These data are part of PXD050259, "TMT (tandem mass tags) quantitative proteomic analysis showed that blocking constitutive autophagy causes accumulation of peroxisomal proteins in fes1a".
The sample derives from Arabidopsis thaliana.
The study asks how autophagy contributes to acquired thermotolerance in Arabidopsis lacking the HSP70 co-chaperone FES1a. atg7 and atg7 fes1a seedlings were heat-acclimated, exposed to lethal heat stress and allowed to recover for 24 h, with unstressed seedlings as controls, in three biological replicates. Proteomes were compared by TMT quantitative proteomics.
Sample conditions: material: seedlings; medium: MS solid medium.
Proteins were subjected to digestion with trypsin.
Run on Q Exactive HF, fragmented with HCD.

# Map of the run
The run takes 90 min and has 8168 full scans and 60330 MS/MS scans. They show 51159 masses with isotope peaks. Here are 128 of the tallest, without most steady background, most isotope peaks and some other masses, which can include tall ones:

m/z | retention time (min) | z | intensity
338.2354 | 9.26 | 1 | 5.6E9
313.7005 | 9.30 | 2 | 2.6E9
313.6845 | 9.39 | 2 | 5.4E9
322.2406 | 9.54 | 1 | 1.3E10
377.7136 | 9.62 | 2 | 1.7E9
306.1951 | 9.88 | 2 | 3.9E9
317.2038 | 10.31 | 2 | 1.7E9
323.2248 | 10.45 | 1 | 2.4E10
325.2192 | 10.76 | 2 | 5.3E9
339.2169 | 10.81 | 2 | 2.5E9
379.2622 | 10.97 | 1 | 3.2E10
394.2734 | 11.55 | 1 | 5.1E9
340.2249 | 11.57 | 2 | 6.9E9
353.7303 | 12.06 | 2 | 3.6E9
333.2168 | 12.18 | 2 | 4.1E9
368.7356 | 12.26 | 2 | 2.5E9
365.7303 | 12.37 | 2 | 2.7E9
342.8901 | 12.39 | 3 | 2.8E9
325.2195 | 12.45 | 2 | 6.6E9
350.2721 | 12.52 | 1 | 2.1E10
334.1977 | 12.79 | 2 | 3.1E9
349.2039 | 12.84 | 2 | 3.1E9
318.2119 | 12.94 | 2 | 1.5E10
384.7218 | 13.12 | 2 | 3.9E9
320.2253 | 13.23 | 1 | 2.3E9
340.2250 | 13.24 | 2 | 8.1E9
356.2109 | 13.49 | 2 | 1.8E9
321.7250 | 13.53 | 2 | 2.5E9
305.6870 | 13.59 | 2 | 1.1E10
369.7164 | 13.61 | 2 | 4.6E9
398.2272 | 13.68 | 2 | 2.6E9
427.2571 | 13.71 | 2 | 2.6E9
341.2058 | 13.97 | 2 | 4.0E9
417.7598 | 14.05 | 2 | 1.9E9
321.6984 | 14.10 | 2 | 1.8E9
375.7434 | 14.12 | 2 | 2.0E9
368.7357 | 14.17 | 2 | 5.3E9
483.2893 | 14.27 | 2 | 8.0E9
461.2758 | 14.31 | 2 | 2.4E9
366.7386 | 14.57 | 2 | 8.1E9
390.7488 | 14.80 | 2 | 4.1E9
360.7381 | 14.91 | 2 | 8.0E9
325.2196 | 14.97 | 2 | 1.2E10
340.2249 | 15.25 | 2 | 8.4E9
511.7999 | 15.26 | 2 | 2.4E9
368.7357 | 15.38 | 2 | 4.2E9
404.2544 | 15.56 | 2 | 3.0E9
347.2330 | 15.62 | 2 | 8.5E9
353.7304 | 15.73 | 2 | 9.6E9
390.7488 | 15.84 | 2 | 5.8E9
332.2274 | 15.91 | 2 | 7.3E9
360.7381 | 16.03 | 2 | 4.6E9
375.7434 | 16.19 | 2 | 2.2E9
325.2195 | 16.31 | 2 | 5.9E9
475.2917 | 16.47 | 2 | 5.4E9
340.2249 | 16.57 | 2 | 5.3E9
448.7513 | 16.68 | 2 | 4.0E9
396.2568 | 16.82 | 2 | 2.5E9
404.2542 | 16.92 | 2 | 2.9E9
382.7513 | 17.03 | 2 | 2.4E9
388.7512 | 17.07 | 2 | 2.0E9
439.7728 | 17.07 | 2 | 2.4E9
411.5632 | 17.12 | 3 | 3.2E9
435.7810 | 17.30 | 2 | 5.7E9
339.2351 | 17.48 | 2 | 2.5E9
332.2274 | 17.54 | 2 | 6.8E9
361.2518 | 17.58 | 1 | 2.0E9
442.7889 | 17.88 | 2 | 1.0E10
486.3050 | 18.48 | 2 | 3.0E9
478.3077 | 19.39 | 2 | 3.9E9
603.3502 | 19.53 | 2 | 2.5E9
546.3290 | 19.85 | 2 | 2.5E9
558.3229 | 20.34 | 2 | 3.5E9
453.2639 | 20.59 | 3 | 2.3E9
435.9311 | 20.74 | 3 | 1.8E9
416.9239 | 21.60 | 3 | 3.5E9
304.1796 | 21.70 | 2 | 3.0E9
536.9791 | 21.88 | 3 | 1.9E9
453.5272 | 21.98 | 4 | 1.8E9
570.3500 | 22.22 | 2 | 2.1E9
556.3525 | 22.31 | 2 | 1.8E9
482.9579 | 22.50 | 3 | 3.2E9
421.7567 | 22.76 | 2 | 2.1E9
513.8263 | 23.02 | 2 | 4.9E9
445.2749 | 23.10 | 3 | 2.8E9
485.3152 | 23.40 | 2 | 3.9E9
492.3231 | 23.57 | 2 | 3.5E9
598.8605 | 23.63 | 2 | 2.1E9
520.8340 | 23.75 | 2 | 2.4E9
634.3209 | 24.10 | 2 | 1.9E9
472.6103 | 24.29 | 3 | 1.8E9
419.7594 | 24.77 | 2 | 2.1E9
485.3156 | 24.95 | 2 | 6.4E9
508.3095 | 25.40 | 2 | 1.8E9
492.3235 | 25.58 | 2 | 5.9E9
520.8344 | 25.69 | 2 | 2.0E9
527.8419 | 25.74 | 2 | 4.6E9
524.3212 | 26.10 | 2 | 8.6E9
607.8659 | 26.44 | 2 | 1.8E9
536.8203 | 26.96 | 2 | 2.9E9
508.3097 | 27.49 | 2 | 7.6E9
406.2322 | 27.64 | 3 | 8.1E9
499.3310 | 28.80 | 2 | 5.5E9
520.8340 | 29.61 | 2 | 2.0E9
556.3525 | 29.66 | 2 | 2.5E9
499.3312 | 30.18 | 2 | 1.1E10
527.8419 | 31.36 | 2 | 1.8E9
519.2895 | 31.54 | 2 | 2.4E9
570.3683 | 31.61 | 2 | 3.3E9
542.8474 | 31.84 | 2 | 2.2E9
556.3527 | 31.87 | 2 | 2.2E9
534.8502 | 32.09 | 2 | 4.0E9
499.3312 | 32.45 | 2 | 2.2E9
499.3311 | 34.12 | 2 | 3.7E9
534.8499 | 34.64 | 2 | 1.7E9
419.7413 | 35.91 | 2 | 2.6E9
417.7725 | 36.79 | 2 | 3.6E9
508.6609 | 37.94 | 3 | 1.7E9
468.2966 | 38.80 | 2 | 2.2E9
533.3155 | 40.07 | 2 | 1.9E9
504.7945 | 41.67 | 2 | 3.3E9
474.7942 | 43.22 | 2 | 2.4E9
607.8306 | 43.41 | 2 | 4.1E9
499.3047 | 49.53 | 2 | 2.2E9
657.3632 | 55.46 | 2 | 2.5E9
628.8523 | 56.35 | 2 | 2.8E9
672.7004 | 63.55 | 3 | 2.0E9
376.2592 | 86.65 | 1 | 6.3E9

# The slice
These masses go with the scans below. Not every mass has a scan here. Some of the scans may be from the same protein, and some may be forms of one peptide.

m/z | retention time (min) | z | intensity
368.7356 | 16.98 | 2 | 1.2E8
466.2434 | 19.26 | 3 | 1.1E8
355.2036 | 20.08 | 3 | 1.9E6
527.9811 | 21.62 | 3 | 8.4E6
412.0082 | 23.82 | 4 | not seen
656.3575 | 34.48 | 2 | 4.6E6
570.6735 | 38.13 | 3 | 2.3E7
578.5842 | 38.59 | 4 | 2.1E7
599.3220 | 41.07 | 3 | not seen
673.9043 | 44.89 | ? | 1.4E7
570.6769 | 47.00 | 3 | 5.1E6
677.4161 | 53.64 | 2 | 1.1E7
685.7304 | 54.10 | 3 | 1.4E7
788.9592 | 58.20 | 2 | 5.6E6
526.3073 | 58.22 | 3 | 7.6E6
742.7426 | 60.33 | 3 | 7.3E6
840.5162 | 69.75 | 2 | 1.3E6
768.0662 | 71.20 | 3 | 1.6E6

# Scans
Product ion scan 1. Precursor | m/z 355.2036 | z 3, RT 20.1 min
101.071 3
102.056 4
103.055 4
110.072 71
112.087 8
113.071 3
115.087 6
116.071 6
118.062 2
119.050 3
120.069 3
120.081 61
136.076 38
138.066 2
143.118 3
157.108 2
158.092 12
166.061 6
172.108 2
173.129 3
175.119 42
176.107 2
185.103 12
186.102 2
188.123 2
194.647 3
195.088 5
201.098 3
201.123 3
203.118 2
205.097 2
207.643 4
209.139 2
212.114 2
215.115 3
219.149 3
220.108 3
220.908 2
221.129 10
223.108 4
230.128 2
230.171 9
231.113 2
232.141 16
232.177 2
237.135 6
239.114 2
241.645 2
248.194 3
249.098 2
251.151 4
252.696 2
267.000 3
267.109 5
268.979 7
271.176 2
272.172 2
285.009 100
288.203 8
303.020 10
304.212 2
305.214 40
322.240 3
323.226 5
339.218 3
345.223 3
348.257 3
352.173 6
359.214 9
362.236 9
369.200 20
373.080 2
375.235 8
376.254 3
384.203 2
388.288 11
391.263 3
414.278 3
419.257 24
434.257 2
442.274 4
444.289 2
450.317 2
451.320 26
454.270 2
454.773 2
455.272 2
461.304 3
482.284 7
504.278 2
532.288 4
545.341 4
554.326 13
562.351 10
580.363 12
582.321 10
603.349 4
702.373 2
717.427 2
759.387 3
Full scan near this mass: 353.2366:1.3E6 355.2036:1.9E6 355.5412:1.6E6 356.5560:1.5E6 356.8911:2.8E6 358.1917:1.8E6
Possible identities:
  (tmtpro)-GGYLHGR	firm, 99%
Peak assignments:
175.12 y1 +R
232.14 y2 +G
369.20 y3 +H
185.10 y3++
482.28 y4 +L
241.65 y4++
702.37 y6 +GY
362.24 b1 +(tmtpro)-G
419.26 b2 +G
582.32 b3 +Y
157.11 y1-H2O
158.09 y1-NH3
215.12 y2-NH3
352.17 y3-NH3
391.26 a2
554.33 a3
110.07 immonium H
112.09 immonium R-NH3
136.08 immonium Y
305.21 tag ion

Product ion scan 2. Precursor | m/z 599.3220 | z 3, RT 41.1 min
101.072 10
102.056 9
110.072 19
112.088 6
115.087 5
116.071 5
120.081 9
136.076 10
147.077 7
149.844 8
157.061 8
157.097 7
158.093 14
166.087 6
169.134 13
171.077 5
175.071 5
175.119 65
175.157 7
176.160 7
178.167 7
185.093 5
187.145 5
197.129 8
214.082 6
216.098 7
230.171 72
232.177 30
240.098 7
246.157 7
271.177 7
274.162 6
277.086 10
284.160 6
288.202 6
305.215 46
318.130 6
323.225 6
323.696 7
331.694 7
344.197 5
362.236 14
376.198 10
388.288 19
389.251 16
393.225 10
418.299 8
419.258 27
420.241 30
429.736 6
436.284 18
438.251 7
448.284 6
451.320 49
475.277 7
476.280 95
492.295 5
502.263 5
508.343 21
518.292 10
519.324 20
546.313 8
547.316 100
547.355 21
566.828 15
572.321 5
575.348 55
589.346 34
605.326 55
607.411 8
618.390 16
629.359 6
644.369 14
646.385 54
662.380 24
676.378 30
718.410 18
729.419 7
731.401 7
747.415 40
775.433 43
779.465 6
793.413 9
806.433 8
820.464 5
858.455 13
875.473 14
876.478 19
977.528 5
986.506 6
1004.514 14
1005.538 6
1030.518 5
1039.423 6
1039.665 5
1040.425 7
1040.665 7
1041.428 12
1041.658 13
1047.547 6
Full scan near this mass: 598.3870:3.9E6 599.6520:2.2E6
Possible identities:
  (tmtpro)-GGGVSSGNTGLSETLR	firm, 99%
Peak assignments:
175.12 y1 +R
288.20 y2 +L
389.25 y3 +T
518.29 y4 +E
605.33 y5 +S
718.41 y6 +L
775.43 y7 +G
876.48 y8 +T
1047.55 y10 +GN
362.24 b1 +(tmtpro)-G
419.26 b2 +G
476.28 b3 +G
575.35 b4 +V
662.38 b5 +S
806.43 b7 +SG
158.09 y1-NH3
271.18 y2-NH3
429.74 y8-H2O++
1030.52 y10-NH3
644.37 b5-H2O
731.40 b6-H2O
448.28 a3
547.36 a4
318.13 internal-SET
102.06 immonium E
112.09 immonium R-NH3
305.22 tag ion
Probably mixed in: (tmtpro)-GGQVM(ox)EQASPVFAR (3+, m/z 599.65): y2 246.16, y3 393.23, y4 492.30, b3 547.32, y5 589.35, b4 646.39, y6 676.38, y7 747.42, y8 875.47, y9 1004.51

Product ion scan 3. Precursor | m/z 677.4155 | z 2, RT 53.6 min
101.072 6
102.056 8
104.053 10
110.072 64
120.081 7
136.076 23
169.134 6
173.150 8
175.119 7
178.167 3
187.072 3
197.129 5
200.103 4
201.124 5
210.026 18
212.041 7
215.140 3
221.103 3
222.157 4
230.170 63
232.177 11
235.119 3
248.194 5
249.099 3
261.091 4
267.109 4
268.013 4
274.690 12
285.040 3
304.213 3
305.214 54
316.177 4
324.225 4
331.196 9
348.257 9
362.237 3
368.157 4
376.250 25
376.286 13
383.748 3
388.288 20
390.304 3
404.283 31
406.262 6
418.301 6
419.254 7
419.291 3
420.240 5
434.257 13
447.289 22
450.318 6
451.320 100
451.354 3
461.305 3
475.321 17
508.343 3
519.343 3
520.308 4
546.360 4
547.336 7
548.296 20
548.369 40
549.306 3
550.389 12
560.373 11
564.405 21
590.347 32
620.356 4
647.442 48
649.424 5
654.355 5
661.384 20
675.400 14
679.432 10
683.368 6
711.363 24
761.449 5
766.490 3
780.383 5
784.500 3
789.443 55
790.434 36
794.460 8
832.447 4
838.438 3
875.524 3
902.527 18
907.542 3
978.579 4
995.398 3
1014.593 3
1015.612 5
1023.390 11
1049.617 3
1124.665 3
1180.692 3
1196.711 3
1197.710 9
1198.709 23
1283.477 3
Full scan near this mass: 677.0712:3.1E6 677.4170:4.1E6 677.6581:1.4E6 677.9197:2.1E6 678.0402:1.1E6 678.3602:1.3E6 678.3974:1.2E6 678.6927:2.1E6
Possible identities:
  (tmtpro)-AAIDDLK(tmtpro)	tentative, 50%
  (tmtpro)-AALDDLK(tmtpro)	tentative, 50%
Peak assignments (best match):
451.32 y1 +K(tmtpro)
564.41 y2 +L
679.43 y3 +D
794.46 y4 +D
907.54 y5 +I
978.58 y6 +A
376.25 b1 +(tmtpro)-A
447.29 b2 +A
560.37 b3 +I
675.40 b4 +D
790.43 b5 +D
348.26 a1
419.29 a2
305.21 tag ion

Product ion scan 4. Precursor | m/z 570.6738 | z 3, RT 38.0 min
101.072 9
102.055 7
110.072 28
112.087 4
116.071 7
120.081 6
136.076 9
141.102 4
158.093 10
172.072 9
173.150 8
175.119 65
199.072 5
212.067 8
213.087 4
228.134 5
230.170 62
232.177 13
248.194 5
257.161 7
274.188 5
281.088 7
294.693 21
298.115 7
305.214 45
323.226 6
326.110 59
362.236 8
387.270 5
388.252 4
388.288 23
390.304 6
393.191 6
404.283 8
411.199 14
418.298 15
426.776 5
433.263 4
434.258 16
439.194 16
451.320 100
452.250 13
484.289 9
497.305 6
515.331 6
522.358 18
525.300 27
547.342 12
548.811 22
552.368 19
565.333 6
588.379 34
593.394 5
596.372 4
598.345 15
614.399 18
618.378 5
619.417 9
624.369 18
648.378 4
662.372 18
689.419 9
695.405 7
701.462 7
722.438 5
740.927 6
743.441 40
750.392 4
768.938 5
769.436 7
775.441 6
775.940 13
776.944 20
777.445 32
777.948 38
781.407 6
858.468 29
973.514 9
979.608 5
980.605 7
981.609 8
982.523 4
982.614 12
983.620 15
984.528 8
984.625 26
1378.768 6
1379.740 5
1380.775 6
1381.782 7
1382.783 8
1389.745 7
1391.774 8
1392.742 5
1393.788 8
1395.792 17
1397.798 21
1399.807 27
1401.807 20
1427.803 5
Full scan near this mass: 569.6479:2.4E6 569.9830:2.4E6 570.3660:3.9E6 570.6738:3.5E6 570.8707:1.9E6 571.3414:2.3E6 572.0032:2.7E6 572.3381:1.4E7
Possible identities:
  (tmtpro)-K(tmtpro)DDEVQIVR	firm, 99%
Peak assignments:
175.12 y1 +R
274.19 y2 +V
387.27 y3 +I
515.33 y4 +Q
614.40 y5 +V
743.44 y6 +E
858.47 y7 +D
426.78 b2++ +(tmtpro)-K(tmtpro)D
484.29 b3++ +D
548.81 b4++ +E
598.35 b5++ +V
662.37 b6++ +Q
158.09 y1-NH3
257.16 y2-NH3
101.07 immonium Q
102.06 immonium E
112.09 immonium R-NH3
305.21 tag ion

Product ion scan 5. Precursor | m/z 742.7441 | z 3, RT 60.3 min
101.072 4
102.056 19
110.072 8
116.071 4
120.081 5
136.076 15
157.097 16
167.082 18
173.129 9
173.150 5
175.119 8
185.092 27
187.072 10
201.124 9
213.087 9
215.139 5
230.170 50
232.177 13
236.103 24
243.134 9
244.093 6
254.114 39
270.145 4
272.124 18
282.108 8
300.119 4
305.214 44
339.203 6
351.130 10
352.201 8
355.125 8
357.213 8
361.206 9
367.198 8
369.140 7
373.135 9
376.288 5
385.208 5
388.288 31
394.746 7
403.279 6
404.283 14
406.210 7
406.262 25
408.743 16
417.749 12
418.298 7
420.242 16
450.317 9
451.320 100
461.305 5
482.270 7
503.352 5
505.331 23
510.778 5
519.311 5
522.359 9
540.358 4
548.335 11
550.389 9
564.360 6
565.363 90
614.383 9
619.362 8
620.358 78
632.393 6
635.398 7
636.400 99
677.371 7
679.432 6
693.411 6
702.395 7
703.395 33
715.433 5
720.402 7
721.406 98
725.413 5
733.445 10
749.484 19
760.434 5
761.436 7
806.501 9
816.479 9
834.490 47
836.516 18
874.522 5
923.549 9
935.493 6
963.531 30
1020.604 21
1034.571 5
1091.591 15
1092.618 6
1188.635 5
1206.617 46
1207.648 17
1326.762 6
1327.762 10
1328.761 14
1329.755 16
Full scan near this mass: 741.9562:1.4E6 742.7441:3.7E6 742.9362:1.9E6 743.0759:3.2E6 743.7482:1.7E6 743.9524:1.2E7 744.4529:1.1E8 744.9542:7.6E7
Possible identities:
  (tmtpro)-TVDTLEGADPSSLANK(tmtpro)	firm, 99%
Peak assignments:
451.32 y1 +K(tmtpro)
565.36 y2 +N
636.40 y3 +A
749.48 y4 +L
836.52 y5 +S
923.55 y6 +S
1020.60 y7 +P
406.26 b1 +(tmtpro)-T
505.33 b2 +V
620.36 b3 +D
721.41 b4 +T
834.49 b5 +L
963.53 b6 +E
1091.59 b8 +GA
1206.62 b9 +D
548.34 y2-NH3
703.40 b4-H2O
816.48 b5-H2O
693.41 a4
157.10 internal-PS-CO
167.08 internal-PS-H2O
173.13 internal-SL-CO
185.09 internal-PS
187.07 internal-EG
201.12 internal-SL
213.09 internal-DP
215.14 internal-TL
243.13 internal-LE
244.09 internal-GAD
254.11 internal-PSS-H2O
272.12 internal-PSS
282.11 internal-DPS-H2O
300.12 internal-DPS
373.14 internal-EGAD
385.21 internal-PSSL
102.06 immonium E
305.21 tag ion

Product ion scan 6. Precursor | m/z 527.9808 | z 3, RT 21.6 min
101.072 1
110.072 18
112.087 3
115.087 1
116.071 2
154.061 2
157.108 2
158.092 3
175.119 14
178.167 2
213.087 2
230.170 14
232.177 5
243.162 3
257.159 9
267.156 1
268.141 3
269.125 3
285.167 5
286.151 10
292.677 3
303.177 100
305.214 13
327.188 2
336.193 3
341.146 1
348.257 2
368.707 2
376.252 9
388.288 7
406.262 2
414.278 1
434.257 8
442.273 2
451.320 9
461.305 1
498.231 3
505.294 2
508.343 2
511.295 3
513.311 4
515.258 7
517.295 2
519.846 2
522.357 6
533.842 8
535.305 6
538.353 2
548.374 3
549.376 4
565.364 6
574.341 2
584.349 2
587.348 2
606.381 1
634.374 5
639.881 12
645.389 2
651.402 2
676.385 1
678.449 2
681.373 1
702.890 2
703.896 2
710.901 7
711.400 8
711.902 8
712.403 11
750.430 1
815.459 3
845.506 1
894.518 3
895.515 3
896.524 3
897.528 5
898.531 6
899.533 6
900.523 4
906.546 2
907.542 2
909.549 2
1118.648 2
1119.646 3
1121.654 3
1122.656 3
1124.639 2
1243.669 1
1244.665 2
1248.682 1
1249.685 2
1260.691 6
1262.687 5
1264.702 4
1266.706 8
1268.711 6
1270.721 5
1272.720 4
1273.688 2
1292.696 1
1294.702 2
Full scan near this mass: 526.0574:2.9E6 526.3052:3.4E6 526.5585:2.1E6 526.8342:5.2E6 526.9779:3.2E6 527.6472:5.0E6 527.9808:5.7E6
Possible identities:
  (tmtpro)-ETVK(tmtpro)PDQR picked at isotope +1	firm, 99%
Peak assignments:
175.12 y1 +R
303.18 y2 +Q
515.26 y4 +PD
574.34 y7++ +TVK(tmtpro)
434.26 b1 +(tmtpro)-E
535.31 b2 +T
634.37 b3 +V
533.84 b4++ +K(tmtpro)
639.88 b6++ +PD
157.11 y1-H2O
158.09 y1-NH3
285.17 y2-H2O
286.15 y2-NH3
498.23 y4-NH3
517.30 b2-H2O
406.26 a1
606.38 a3
341.15 internal-PDQ
645.39 internal-K(tmtpro)PD
101.07 immonium Q
112.09 immonium R-NH3
305.21 tag ion

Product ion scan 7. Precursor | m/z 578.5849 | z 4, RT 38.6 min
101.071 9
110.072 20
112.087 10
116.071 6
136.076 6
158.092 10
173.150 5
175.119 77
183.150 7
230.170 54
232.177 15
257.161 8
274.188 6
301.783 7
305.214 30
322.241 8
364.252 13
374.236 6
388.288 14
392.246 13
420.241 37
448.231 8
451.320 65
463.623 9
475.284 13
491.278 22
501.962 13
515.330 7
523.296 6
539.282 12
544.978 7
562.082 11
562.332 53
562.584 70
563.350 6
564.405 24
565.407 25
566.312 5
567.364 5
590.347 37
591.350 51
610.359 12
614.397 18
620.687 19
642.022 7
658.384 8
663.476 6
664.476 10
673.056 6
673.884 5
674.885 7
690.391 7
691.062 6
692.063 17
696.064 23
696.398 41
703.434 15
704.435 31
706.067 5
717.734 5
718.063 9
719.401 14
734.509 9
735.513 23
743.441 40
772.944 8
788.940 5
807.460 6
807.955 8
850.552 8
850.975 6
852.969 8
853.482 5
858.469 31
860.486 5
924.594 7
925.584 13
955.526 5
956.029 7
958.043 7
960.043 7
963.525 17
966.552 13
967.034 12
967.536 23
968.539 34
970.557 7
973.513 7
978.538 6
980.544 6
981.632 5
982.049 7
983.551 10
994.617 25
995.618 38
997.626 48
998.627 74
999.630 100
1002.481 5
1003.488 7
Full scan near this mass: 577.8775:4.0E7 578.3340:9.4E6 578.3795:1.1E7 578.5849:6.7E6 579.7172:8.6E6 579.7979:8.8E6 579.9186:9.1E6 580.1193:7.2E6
Possible identities:
  (tmtpro)-SM(ox)PIRK(tmtpro)DDEVQIVR picked at isotope +1	firm, 99%
Peak assignments:
175.12 y1 +R
274.19 y2 +V
515.33 y4 +QI
614.40 y5 +V
743.44 y6 +E
858.47 y7 +D
591.35 y12+++
960.04 y13++ +M(ox)
392.25 b1 +(tmtpro)-S
539.28 b2 +M(ox)
523.30 b8+++
566.31 b9+++ +E
642.02 b11+++ +VQ
158.09 y1-NH3
257.16 y2-NH3
772.94 y10-NH3++
475.28 b2-CH4SO
364.25 a1
562.33 precursor-CH4SO++++
101.07 immonium Q
112.09 immonium R-NH3
305.21 tag ion
562.58 precursor-CH4SO++++ iso1

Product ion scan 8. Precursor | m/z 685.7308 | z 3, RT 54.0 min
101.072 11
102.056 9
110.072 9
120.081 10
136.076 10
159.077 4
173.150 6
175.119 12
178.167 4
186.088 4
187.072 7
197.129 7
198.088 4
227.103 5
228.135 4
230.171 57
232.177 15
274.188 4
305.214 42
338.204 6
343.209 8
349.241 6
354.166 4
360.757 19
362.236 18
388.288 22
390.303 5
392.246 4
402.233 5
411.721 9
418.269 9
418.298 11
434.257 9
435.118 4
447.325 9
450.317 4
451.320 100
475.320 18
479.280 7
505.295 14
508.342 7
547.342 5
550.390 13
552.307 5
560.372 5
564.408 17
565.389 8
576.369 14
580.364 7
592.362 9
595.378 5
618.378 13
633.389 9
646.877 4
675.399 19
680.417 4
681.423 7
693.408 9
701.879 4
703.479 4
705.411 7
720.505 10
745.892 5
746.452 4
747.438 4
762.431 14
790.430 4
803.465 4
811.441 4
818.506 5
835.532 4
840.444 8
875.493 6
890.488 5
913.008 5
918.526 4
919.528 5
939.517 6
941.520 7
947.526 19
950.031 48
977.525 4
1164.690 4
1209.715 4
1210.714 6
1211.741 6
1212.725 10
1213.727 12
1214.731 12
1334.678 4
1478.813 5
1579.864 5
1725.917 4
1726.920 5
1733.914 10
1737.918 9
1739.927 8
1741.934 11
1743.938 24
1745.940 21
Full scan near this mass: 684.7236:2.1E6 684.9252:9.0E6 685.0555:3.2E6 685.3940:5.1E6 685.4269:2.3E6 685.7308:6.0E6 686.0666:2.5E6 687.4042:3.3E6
Possible identities:
  (tmtpro)-GITGEQSLEDRLK(tmtpro) picked at isotope +1	firm, 99%
Peak assignments:
451.32 y1 +K(tmtpro)
564.41 y2 +L
720.51 y3 +R
360.76 y3++
835.53 y4 +D
418.27 y4++
1164.69 y7 +SLE
646.88 y8++ +Q
1478.81 y10 +GE
1579.86 y11 +T
790.43 y11++
362.24 b1 +(tmtpro)-G
475.32 b2 +I
576.37 b3 +T
633.39 b4 +G
762.43 b5 +E
890.49 b6 +Q
977.53 b7 +S
1334.68 b10 +LED
745.89 b11++ +R
703.48 y3-NH3
818.51 y4-NH3
447.33 a2
101.07 immonium Q
102.06 immonium E
305.21 tag ion

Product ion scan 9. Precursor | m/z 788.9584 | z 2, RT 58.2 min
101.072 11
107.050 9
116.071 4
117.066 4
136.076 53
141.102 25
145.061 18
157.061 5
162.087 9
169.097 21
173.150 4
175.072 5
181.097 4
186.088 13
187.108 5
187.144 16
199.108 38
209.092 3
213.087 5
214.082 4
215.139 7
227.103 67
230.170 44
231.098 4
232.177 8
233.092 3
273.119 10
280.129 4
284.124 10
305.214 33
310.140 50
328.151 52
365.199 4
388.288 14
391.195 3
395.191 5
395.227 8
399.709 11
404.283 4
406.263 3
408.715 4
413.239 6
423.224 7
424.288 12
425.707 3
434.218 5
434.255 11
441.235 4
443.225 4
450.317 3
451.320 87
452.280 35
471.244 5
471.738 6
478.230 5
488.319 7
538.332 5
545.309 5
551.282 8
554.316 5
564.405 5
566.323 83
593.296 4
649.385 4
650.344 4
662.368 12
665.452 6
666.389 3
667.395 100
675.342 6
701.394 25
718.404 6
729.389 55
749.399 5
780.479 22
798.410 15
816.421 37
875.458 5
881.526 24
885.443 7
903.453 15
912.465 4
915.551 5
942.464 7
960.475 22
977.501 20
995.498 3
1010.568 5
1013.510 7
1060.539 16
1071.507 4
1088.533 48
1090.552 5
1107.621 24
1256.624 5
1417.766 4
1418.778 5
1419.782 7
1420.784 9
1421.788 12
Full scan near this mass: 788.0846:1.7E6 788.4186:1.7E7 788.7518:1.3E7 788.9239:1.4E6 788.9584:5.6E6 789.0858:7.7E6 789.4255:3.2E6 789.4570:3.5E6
Possible identities:
  (tmtpro)-ELDSYTIK(tmtpro)	good, 90%
Peak assignments:
451.32 y1 +K(tmtpro)
564.41 y2 +I
665.45 y3 +T
915.55 y5 +SY
434.26 b1 +(tmtpro)-E
662.37 b3 +LD
749.40 b4 +S
912.47 b5 +Y
1013.51 b6 +T
995.50 b6-H2O
406.26 a1
136.08 immonium Y
305.21 tag ion

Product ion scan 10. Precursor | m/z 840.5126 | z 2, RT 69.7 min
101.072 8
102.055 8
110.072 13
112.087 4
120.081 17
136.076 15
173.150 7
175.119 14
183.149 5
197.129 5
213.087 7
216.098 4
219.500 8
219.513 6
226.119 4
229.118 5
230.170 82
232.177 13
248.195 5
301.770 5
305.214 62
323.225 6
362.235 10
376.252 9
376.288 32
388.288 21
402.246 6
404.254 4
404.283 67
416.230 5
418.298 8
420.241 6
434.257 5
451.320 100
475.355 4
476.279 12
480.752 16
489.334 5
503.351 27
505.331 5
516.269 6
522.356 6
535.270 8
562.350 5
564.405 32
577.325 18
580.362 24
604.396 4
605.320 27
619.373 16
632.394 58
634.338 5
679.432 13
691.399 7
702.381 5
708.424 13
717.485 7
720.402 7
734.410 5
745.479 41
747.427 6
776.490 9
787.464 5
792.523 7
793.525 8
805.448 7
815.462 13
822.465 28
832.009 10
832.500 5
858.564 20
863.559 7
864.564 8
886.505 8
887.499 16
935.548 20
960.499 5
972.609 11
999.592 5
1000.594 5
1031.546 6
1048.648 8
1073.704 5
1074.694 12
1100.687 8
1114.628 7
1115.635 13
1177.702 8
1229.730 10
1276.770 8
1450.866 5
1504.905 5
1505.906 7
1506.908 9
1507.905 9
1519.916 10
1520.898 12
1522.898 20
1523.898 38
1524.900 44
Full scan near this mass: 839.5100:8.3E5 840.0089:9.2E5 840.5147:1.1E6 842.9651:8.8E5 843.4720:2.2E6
Possible identities:
  (tmtpro)-VVEILNQEK(tmtpro)	firm, 99%
Peak assignments:
451.32 y1 +K(tmtpro)
580.36 y2 +E
708.42 y3 +Q
822.47 y4 +N
935.55 y5 +L
404.28 b1 +(tmtpro)-V
503.35 b2 +V
632.39 b3 +E
745.48 b4 +I
858.56 b5 +L
972.61 b6 +N
562.35 y2-H2O
691.40 y3-NH3
376.29 a1
475.36 a2
604.40 a3
717.49 a4
101.07 immonium Q
102.06 immonium E
305.21 tag ion

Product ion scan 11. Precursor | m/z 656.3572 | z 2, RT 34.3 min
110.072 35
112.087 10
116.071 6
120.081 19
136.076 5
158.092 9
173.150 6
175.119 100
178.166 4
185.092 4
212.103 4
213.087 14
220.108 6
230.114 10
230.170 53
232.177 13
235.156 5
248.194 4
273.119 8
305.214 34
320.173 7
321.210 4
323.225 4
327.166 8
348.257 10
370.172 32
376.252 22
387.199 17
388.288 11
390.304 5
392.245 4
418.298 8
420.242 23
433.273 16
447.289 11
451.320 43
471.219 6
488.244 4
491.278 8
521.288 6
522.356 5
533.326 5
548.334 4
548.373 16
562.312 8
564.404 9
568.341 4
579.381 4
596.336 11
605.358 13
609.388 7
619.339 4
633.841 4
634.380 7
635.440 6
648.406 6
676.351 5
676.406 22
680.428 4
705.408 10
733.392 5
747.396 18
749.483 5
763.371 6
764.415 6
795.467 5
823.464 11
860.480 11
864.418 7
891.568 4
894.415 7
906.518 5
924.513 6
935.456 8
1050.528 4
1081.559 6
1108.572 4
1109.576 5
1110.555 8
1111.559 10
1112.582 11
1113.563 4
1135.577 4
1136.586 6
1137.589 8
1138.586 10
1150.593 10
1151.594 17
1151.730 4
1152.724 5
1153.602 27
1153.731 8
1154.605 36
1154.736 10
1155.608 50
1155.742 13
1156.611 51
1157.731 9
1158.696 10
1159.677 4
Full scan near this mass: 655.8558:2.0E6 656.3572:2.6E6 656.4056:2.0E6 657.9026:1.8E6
Possible identities:
  (tmtpro)-AATGAFTPDR picked at isotope +1	firm, 99%
Peak assignments:
175.12 y1 +R
387.20 y3 +PD
488.24 y4 +T
763.37 y7 +GAF
864.42 y8 +T
935.46 y9 +A
376.25 b1 +(tmtpro)-A
447.29 b2 +A
548.33 b3 +T
605.36 b4 +G
676.41 b5 +A
823.46 b6 +F
924.51 b7 +T
1136.59 b9 +PD
158.09 y1-NH3
273.12 y2-NH3
370.17 y3-NH3
471.22 y4-NH3
348.26 a1
795.47 a6
212.10 internal-ATG-H2O
230.11 internal-ATG
112.09 immonium R-NH3
120.08 immonium F
305.21 tag ion
1137.59 b9 iso1
1138.59 b9 iso2

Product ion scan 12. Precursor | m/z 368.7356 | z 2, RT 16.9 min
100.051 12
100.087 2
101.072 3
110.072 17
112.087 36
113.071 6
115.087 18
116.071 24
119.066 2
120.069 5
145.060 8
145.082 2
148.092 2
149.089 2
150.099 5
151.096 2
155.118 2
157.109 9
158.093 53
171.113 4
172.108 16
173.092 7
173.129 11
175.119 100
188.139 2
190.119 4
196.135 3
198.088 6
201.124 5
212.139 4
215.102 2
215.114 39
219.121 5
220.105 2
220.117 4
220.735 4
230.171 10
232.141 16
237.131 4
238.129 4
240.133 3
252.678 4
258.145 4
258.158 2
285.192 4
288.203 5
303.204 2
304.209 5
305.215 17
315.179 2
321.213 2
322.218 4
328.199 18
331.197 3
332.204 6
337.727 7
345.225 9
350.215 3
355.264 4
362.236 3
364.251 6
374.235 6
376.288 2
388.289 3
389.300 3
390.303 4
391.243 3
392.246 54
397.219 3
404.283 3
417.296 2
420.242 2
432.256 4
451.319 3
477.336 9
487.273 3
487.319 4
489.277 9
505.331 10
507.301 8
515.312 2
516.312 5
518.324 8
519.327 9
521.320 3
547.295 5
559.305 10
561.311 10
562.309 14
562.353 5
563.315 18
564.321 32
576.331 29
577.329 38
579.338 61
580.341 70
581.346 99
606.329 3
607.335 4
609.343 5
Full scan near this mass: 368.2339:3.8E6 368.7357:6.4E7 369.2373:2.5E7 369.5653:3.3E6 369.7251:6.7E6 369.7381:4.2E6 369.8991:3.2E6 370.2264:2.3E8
Possible identities: no reliable match

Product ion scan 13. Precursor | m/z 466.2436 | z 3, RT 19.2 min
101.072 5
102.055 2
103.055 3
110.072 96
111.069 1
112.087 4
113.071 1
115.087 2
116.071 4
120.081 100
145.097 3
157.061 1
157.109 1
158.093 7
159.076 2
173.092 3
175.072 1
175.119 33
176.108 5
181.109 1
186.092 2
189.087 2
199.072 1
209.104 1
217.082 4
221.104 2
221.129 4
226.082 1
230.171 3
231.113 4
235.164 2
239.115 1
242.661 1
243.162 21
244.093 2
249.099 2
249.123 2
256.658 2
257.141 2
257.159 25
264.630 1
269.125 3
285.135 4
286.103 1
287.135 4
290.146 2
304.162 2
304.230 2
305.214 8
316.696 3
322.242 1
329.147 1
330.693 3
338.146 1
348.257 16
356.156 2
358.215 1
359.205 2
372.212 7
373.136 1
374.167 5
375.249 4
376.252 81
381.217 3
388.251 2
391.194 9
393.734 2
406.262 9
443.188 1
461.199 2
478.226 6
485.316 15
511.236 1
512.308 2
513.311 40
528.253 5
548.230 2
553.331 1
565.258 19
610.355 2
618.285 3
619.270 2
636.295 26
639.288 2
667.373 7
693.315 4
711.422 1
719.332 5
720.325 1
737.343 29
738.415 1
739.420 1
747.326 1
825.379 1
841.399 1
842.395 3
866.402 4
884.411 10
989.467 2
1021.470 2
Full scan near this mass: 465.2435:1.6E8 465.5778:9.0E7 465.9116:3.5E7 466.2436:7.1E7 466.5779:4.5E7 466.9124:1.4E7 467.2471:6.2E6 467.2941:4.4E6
Possible identities:
  (tmtpro)-AHFTASSSER	firm, 99%
Peak assignments:
175.12 y1 +R
304.16 y2 +E
391.19 y3 +S
478.23 y4 +S
565.26 y5 +S
636.30 y6 +A
737.34 y7 +T
884.41 y8 +F
1021.47 y9 +H
511.24 y9++
376.25 b1 +(tmtpro)-A
513.31 b2 +H
257.16 b2++
330.69 b3++ +F
381.22 b4++ +T
157.11 y1-H2O
158.09 y1-NH3
287.14 y2-NH3
374.17 y3-NH3
461.20 y4-NH3
548.23 y5-NH3
618.29 y6-H2O
619.27 y6-NH3
719.33 y7-H2O
866.40 y8-H2O
372.21 b4-H2O++
348.26 a1
485.32 a2
145.10 internal-TA-CO
157.06 internal-SS-H2O
159.08 internal-AS
173.09 internal-TA
175.07 internal-SS
189.09 internal-SE-CO
199.07 internal-SE-H2O
217.08 internal-SE
221.13 internal-FT-CO
231.11 internal-FT-H2O
249.12 internal-FT
257.14 internal-HF-CO
285.14 internal-HF
102.06 immonium E
110.07 immonium H
112.09 immonium R-NH3
120.08 immonium F
305.21 tag ion
Probably mixed in: (tmtpro)-TFGGAQHTDR (3+, m/z 465.24): y2 290.15, y4 528.25, b2 553.33, b3 610.36, b4 667.37, b5 738.42

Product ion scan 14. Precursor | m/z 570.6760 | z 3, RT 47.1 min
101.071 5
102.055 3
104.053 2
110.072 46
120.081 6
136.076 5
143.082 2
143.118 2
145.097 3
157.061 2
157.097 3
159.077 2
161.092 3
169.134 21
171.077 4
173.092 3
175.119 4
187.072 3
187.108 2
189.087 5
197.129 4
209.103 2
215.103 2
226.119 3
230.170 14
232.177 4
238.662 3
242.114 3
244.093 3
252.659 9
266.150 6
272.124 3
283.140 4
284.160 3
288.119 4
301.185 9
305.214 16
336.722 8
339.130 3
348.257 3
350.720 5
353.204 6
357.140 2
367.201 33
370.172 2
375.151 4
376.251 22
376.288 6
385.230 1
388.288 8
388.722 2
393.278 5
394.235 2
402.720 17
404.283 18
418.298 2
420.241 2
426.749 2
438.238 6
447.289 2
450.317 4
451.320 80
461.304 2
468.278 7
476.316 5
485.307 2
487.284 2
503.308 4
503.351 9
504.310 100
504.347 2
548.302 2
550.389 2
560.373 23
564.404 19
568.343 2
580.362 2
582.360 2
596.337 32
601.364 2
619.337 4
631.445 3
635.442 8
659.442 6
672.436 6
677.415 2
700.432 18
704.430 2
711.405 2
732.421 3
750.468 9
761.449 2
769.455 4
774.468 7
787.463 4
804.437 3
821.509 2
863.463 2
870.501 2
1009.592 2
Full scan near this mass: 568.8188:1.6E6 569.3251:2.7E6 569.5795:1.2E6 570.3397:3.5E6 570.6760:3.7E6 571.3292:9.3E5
Possible identities:
  (tmtpro)-AQPVSTADALK(tmtpro) picked at isotope +1	firm, 99%
Peak assignments:
451.32 y1 +K(tmtpro)
564.40 y2 +L
635.44 y3 +A
750.47 y4 +D
821.51 y5 +A
1009.59 y7 +ST
376.25 b1 +(tmtpro)-A
504.31 b2 +Q
601.36 b3 +P
700.43 b4 +V
787.46 b5 +S
487.28 b2-NH3
769.46 b5-H2O
870.50 b6-H2O
348.26 a1
476.32 a2
672.44 a4
266.15 internal-PVS-H2O
284.16 internal-PVS
288.12 internal-TAD
375.15 internal-STAD
101.07 immonium Q
305.21 tag ion

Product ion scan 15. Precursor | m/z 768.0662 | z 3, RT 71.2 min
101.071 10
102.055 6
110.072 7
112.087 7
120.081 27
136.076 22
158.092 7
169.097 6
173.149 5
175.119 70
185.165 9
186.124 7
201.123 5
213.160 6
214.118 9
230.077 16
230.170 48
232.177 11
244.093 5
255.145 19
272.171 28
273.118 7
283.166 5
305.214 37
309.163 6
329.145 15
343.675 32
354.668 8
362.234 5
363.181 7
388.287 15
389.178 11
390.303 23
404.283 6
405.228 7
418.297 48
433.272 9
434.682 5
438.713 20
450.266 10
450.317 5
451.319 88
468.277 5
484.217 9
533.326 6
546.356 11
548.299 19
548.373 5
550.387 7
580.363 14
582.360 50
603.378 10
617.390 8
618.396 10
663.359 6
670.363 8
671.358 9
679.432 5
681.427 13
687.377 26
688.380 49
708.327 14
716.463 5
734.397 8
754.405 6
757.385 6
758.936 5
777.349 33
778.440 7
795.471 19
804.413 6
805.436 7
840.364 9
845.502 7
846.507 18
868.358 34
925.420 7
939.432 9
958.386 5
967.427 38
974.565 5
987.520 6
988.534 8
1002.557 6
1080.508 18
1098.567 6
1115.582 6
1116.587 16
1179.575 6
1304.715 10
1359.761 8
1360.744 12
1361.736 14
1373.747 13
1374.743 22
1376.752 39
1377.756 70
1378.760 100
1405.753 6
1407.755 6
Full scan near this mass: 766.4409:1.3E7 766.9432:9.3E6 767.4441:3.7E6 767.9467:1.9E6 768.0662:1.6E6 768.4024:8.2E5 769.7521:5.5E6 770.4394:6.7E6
Possible identities:
  (tmtpro)-GADC(cam)C(cam)VLVNDVNVMK(tmtpro)	firm, 99%
Peak assignments:
451.32 y1 +K(tmtpro)
582.36 y2 +M
681.43 y3 +V
795.47 y4 +N
362.23 b1 +(tmtpro)-G
433.27 b2 +A
548.30 b3 +D
708.33 b4 +C(cam)
868.36 b5 +C(cam)
967.43 b6 +V
1080.51 b7 +L
1179.58 b8 +V
283.17 y2-NH3++
778.44 y4-NH3
840.36 a5
939.43 a6
329.15 internal-VND
305.21 tag ion

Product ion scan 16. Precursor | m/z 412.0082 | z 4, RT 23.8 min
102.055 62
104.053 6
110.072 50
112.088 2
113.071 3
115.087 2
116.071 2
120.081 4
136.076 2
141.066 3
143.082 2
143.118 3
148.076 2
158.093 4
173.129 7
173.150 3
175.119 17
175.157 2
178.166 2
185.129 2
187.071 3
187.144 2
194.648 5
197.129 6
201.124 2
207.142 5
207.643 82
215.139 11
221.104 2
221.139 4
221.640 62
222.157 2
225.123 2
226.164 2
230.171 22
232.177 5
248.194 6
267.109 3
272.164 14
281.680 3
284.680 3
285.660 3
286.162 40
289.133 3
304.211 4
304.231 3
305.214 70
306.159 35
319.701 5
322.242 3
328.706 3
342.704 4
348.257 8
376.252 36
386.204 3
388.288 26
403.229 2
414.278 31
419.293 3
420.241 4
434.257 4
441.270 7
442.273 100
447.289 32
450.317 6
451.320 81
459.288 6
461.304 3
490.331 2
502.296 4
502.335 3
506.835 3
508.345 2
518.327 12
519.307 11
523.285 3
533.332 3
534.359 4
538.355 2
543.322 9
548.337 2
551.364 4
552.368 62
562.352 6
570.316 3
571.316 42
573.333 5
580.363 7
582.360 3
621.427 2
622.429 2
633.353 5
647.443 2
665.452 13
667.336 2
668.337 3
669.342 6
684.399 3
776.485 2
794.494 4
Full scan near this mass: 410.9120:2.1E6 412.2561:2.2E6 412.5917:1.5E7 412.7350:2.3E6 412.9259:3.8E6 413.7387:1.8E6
Possible identities:
  (tmtpro)-AAADK(tmtpro)EK(tmtpro)	firm, 99%
Peak assignments:
451.32 y1 +K(tmtpro)
226.16 y1++
580.36 y2 +E
506.84 y3++ +K(tmtpro)
376.25 b1 +(tmtpro)-A
447.29 b2 +A
518.33 b3 +A
633.35 b4 +D
533.33 b5++ +K(tmtpro)
562.35 y2-H2O
281.68 y2-H2O++
348.26 a1
419.29 a2
490.33 a3
102.06 immonium E
305.21 tag ion

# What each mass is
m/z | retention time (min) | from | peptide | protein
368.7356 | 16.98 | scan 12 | no label | -
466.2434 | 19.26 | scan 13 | (tmtpro)-AHFTASSSER | RPL26A
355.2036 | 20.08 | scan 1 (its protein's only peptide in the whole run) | (tmtpro)-GGYLHGR | hypothetical protein (A0A654EQ57) (rests on one peptide)
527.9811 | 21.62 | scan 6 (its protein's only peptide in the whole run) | (tmtpro)-ETVK(tmtpro)PDQR picked at isotope +1 | GRP3 (rests on one peptide)
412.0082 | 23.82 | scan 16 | (tmtpro)-AAADK(tmtpro)EK(tmtpro) | RPL26A (or a close relative)
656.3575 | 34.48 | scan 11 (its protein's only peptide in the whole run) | (tmtpro)-AATGAFTPDR picked at isotope +1 | EBS (or a close relative) (rests on one peptide)
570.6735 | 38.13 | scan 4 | (tmtpro)-K(tmtpro)DDEVQIVR | RPL26A
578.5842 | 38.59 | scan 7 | (tmtpro)-SM(ox)PIRK(tmtpro)DDEVQIVR picked at isotope +1 | RPL26A
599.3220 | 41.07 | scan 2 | (tmtpro)-GGGVSSGNTGLSETLR | GRXS17
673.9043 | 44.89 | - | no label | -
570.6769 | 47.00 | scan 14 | (tmtpro)-AQPVSTADALK(tmtpro) picked at isotope +1 | GRXS17
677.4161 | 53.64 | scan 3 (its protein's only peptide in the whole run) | (tmtpro)-AAIDDLK(tmtpro) (I or L uncertain) | PAE12 (rests on one peptide)
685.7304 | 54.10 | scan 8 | (tmtpro)-GITGEQSLEDRLK(tmtpro) picked at isotope +1 | GRXS17
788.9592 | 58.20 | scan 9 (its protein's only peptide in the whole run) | (tmtpro)-ELDSYTIK(tmtpro) | EBS (rests on one peptide)
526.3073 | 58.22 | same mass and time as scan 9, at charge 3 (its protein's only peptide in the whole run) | (tmtpro)-ELDSYTIK(tmtpro) | EBS (rests on one peptide)
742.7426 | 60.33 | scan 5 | (tmtpro)-TVDTLEGADPSSLANK(tmtpro) | GRXS17
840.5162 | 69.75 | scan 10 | (tmtpro)-VVEILNQEK(tmtpro) | GRXS17
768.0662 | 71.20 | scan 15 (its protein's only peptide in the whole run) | (tmtpro)-GADC(cam)C(cam)VLVNDVNVMK(tmtpro) | RABG3C (rests on one peptide)

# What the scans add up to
- Scans 2, 5, 8, 10 and 14: 5 peptides of Monothiol glutaredoxin-S17 (GRXS17, Q9ZPH2). These scans cover residues 86-101, 144-154, 269-284, 315-323 and 383-395 of its 488 residues.
- Scans 4, 7, 13 and 16: 4 peptides of Large ribosomal subunit protein uL24z (RPL26A, P51414). These scans cover residues 17-26, 46-59 and 126-132 of its 146 residues. 1 of the peptides could also come from a close relative.
- Scans 9 and 11: 2 peptides of Chromatin remodeling protein EBS (EBS, F4JL28). These scans cover residues 18-25 and 135-144 of its 234 residues. 1 of the peptides could also come from a close relative.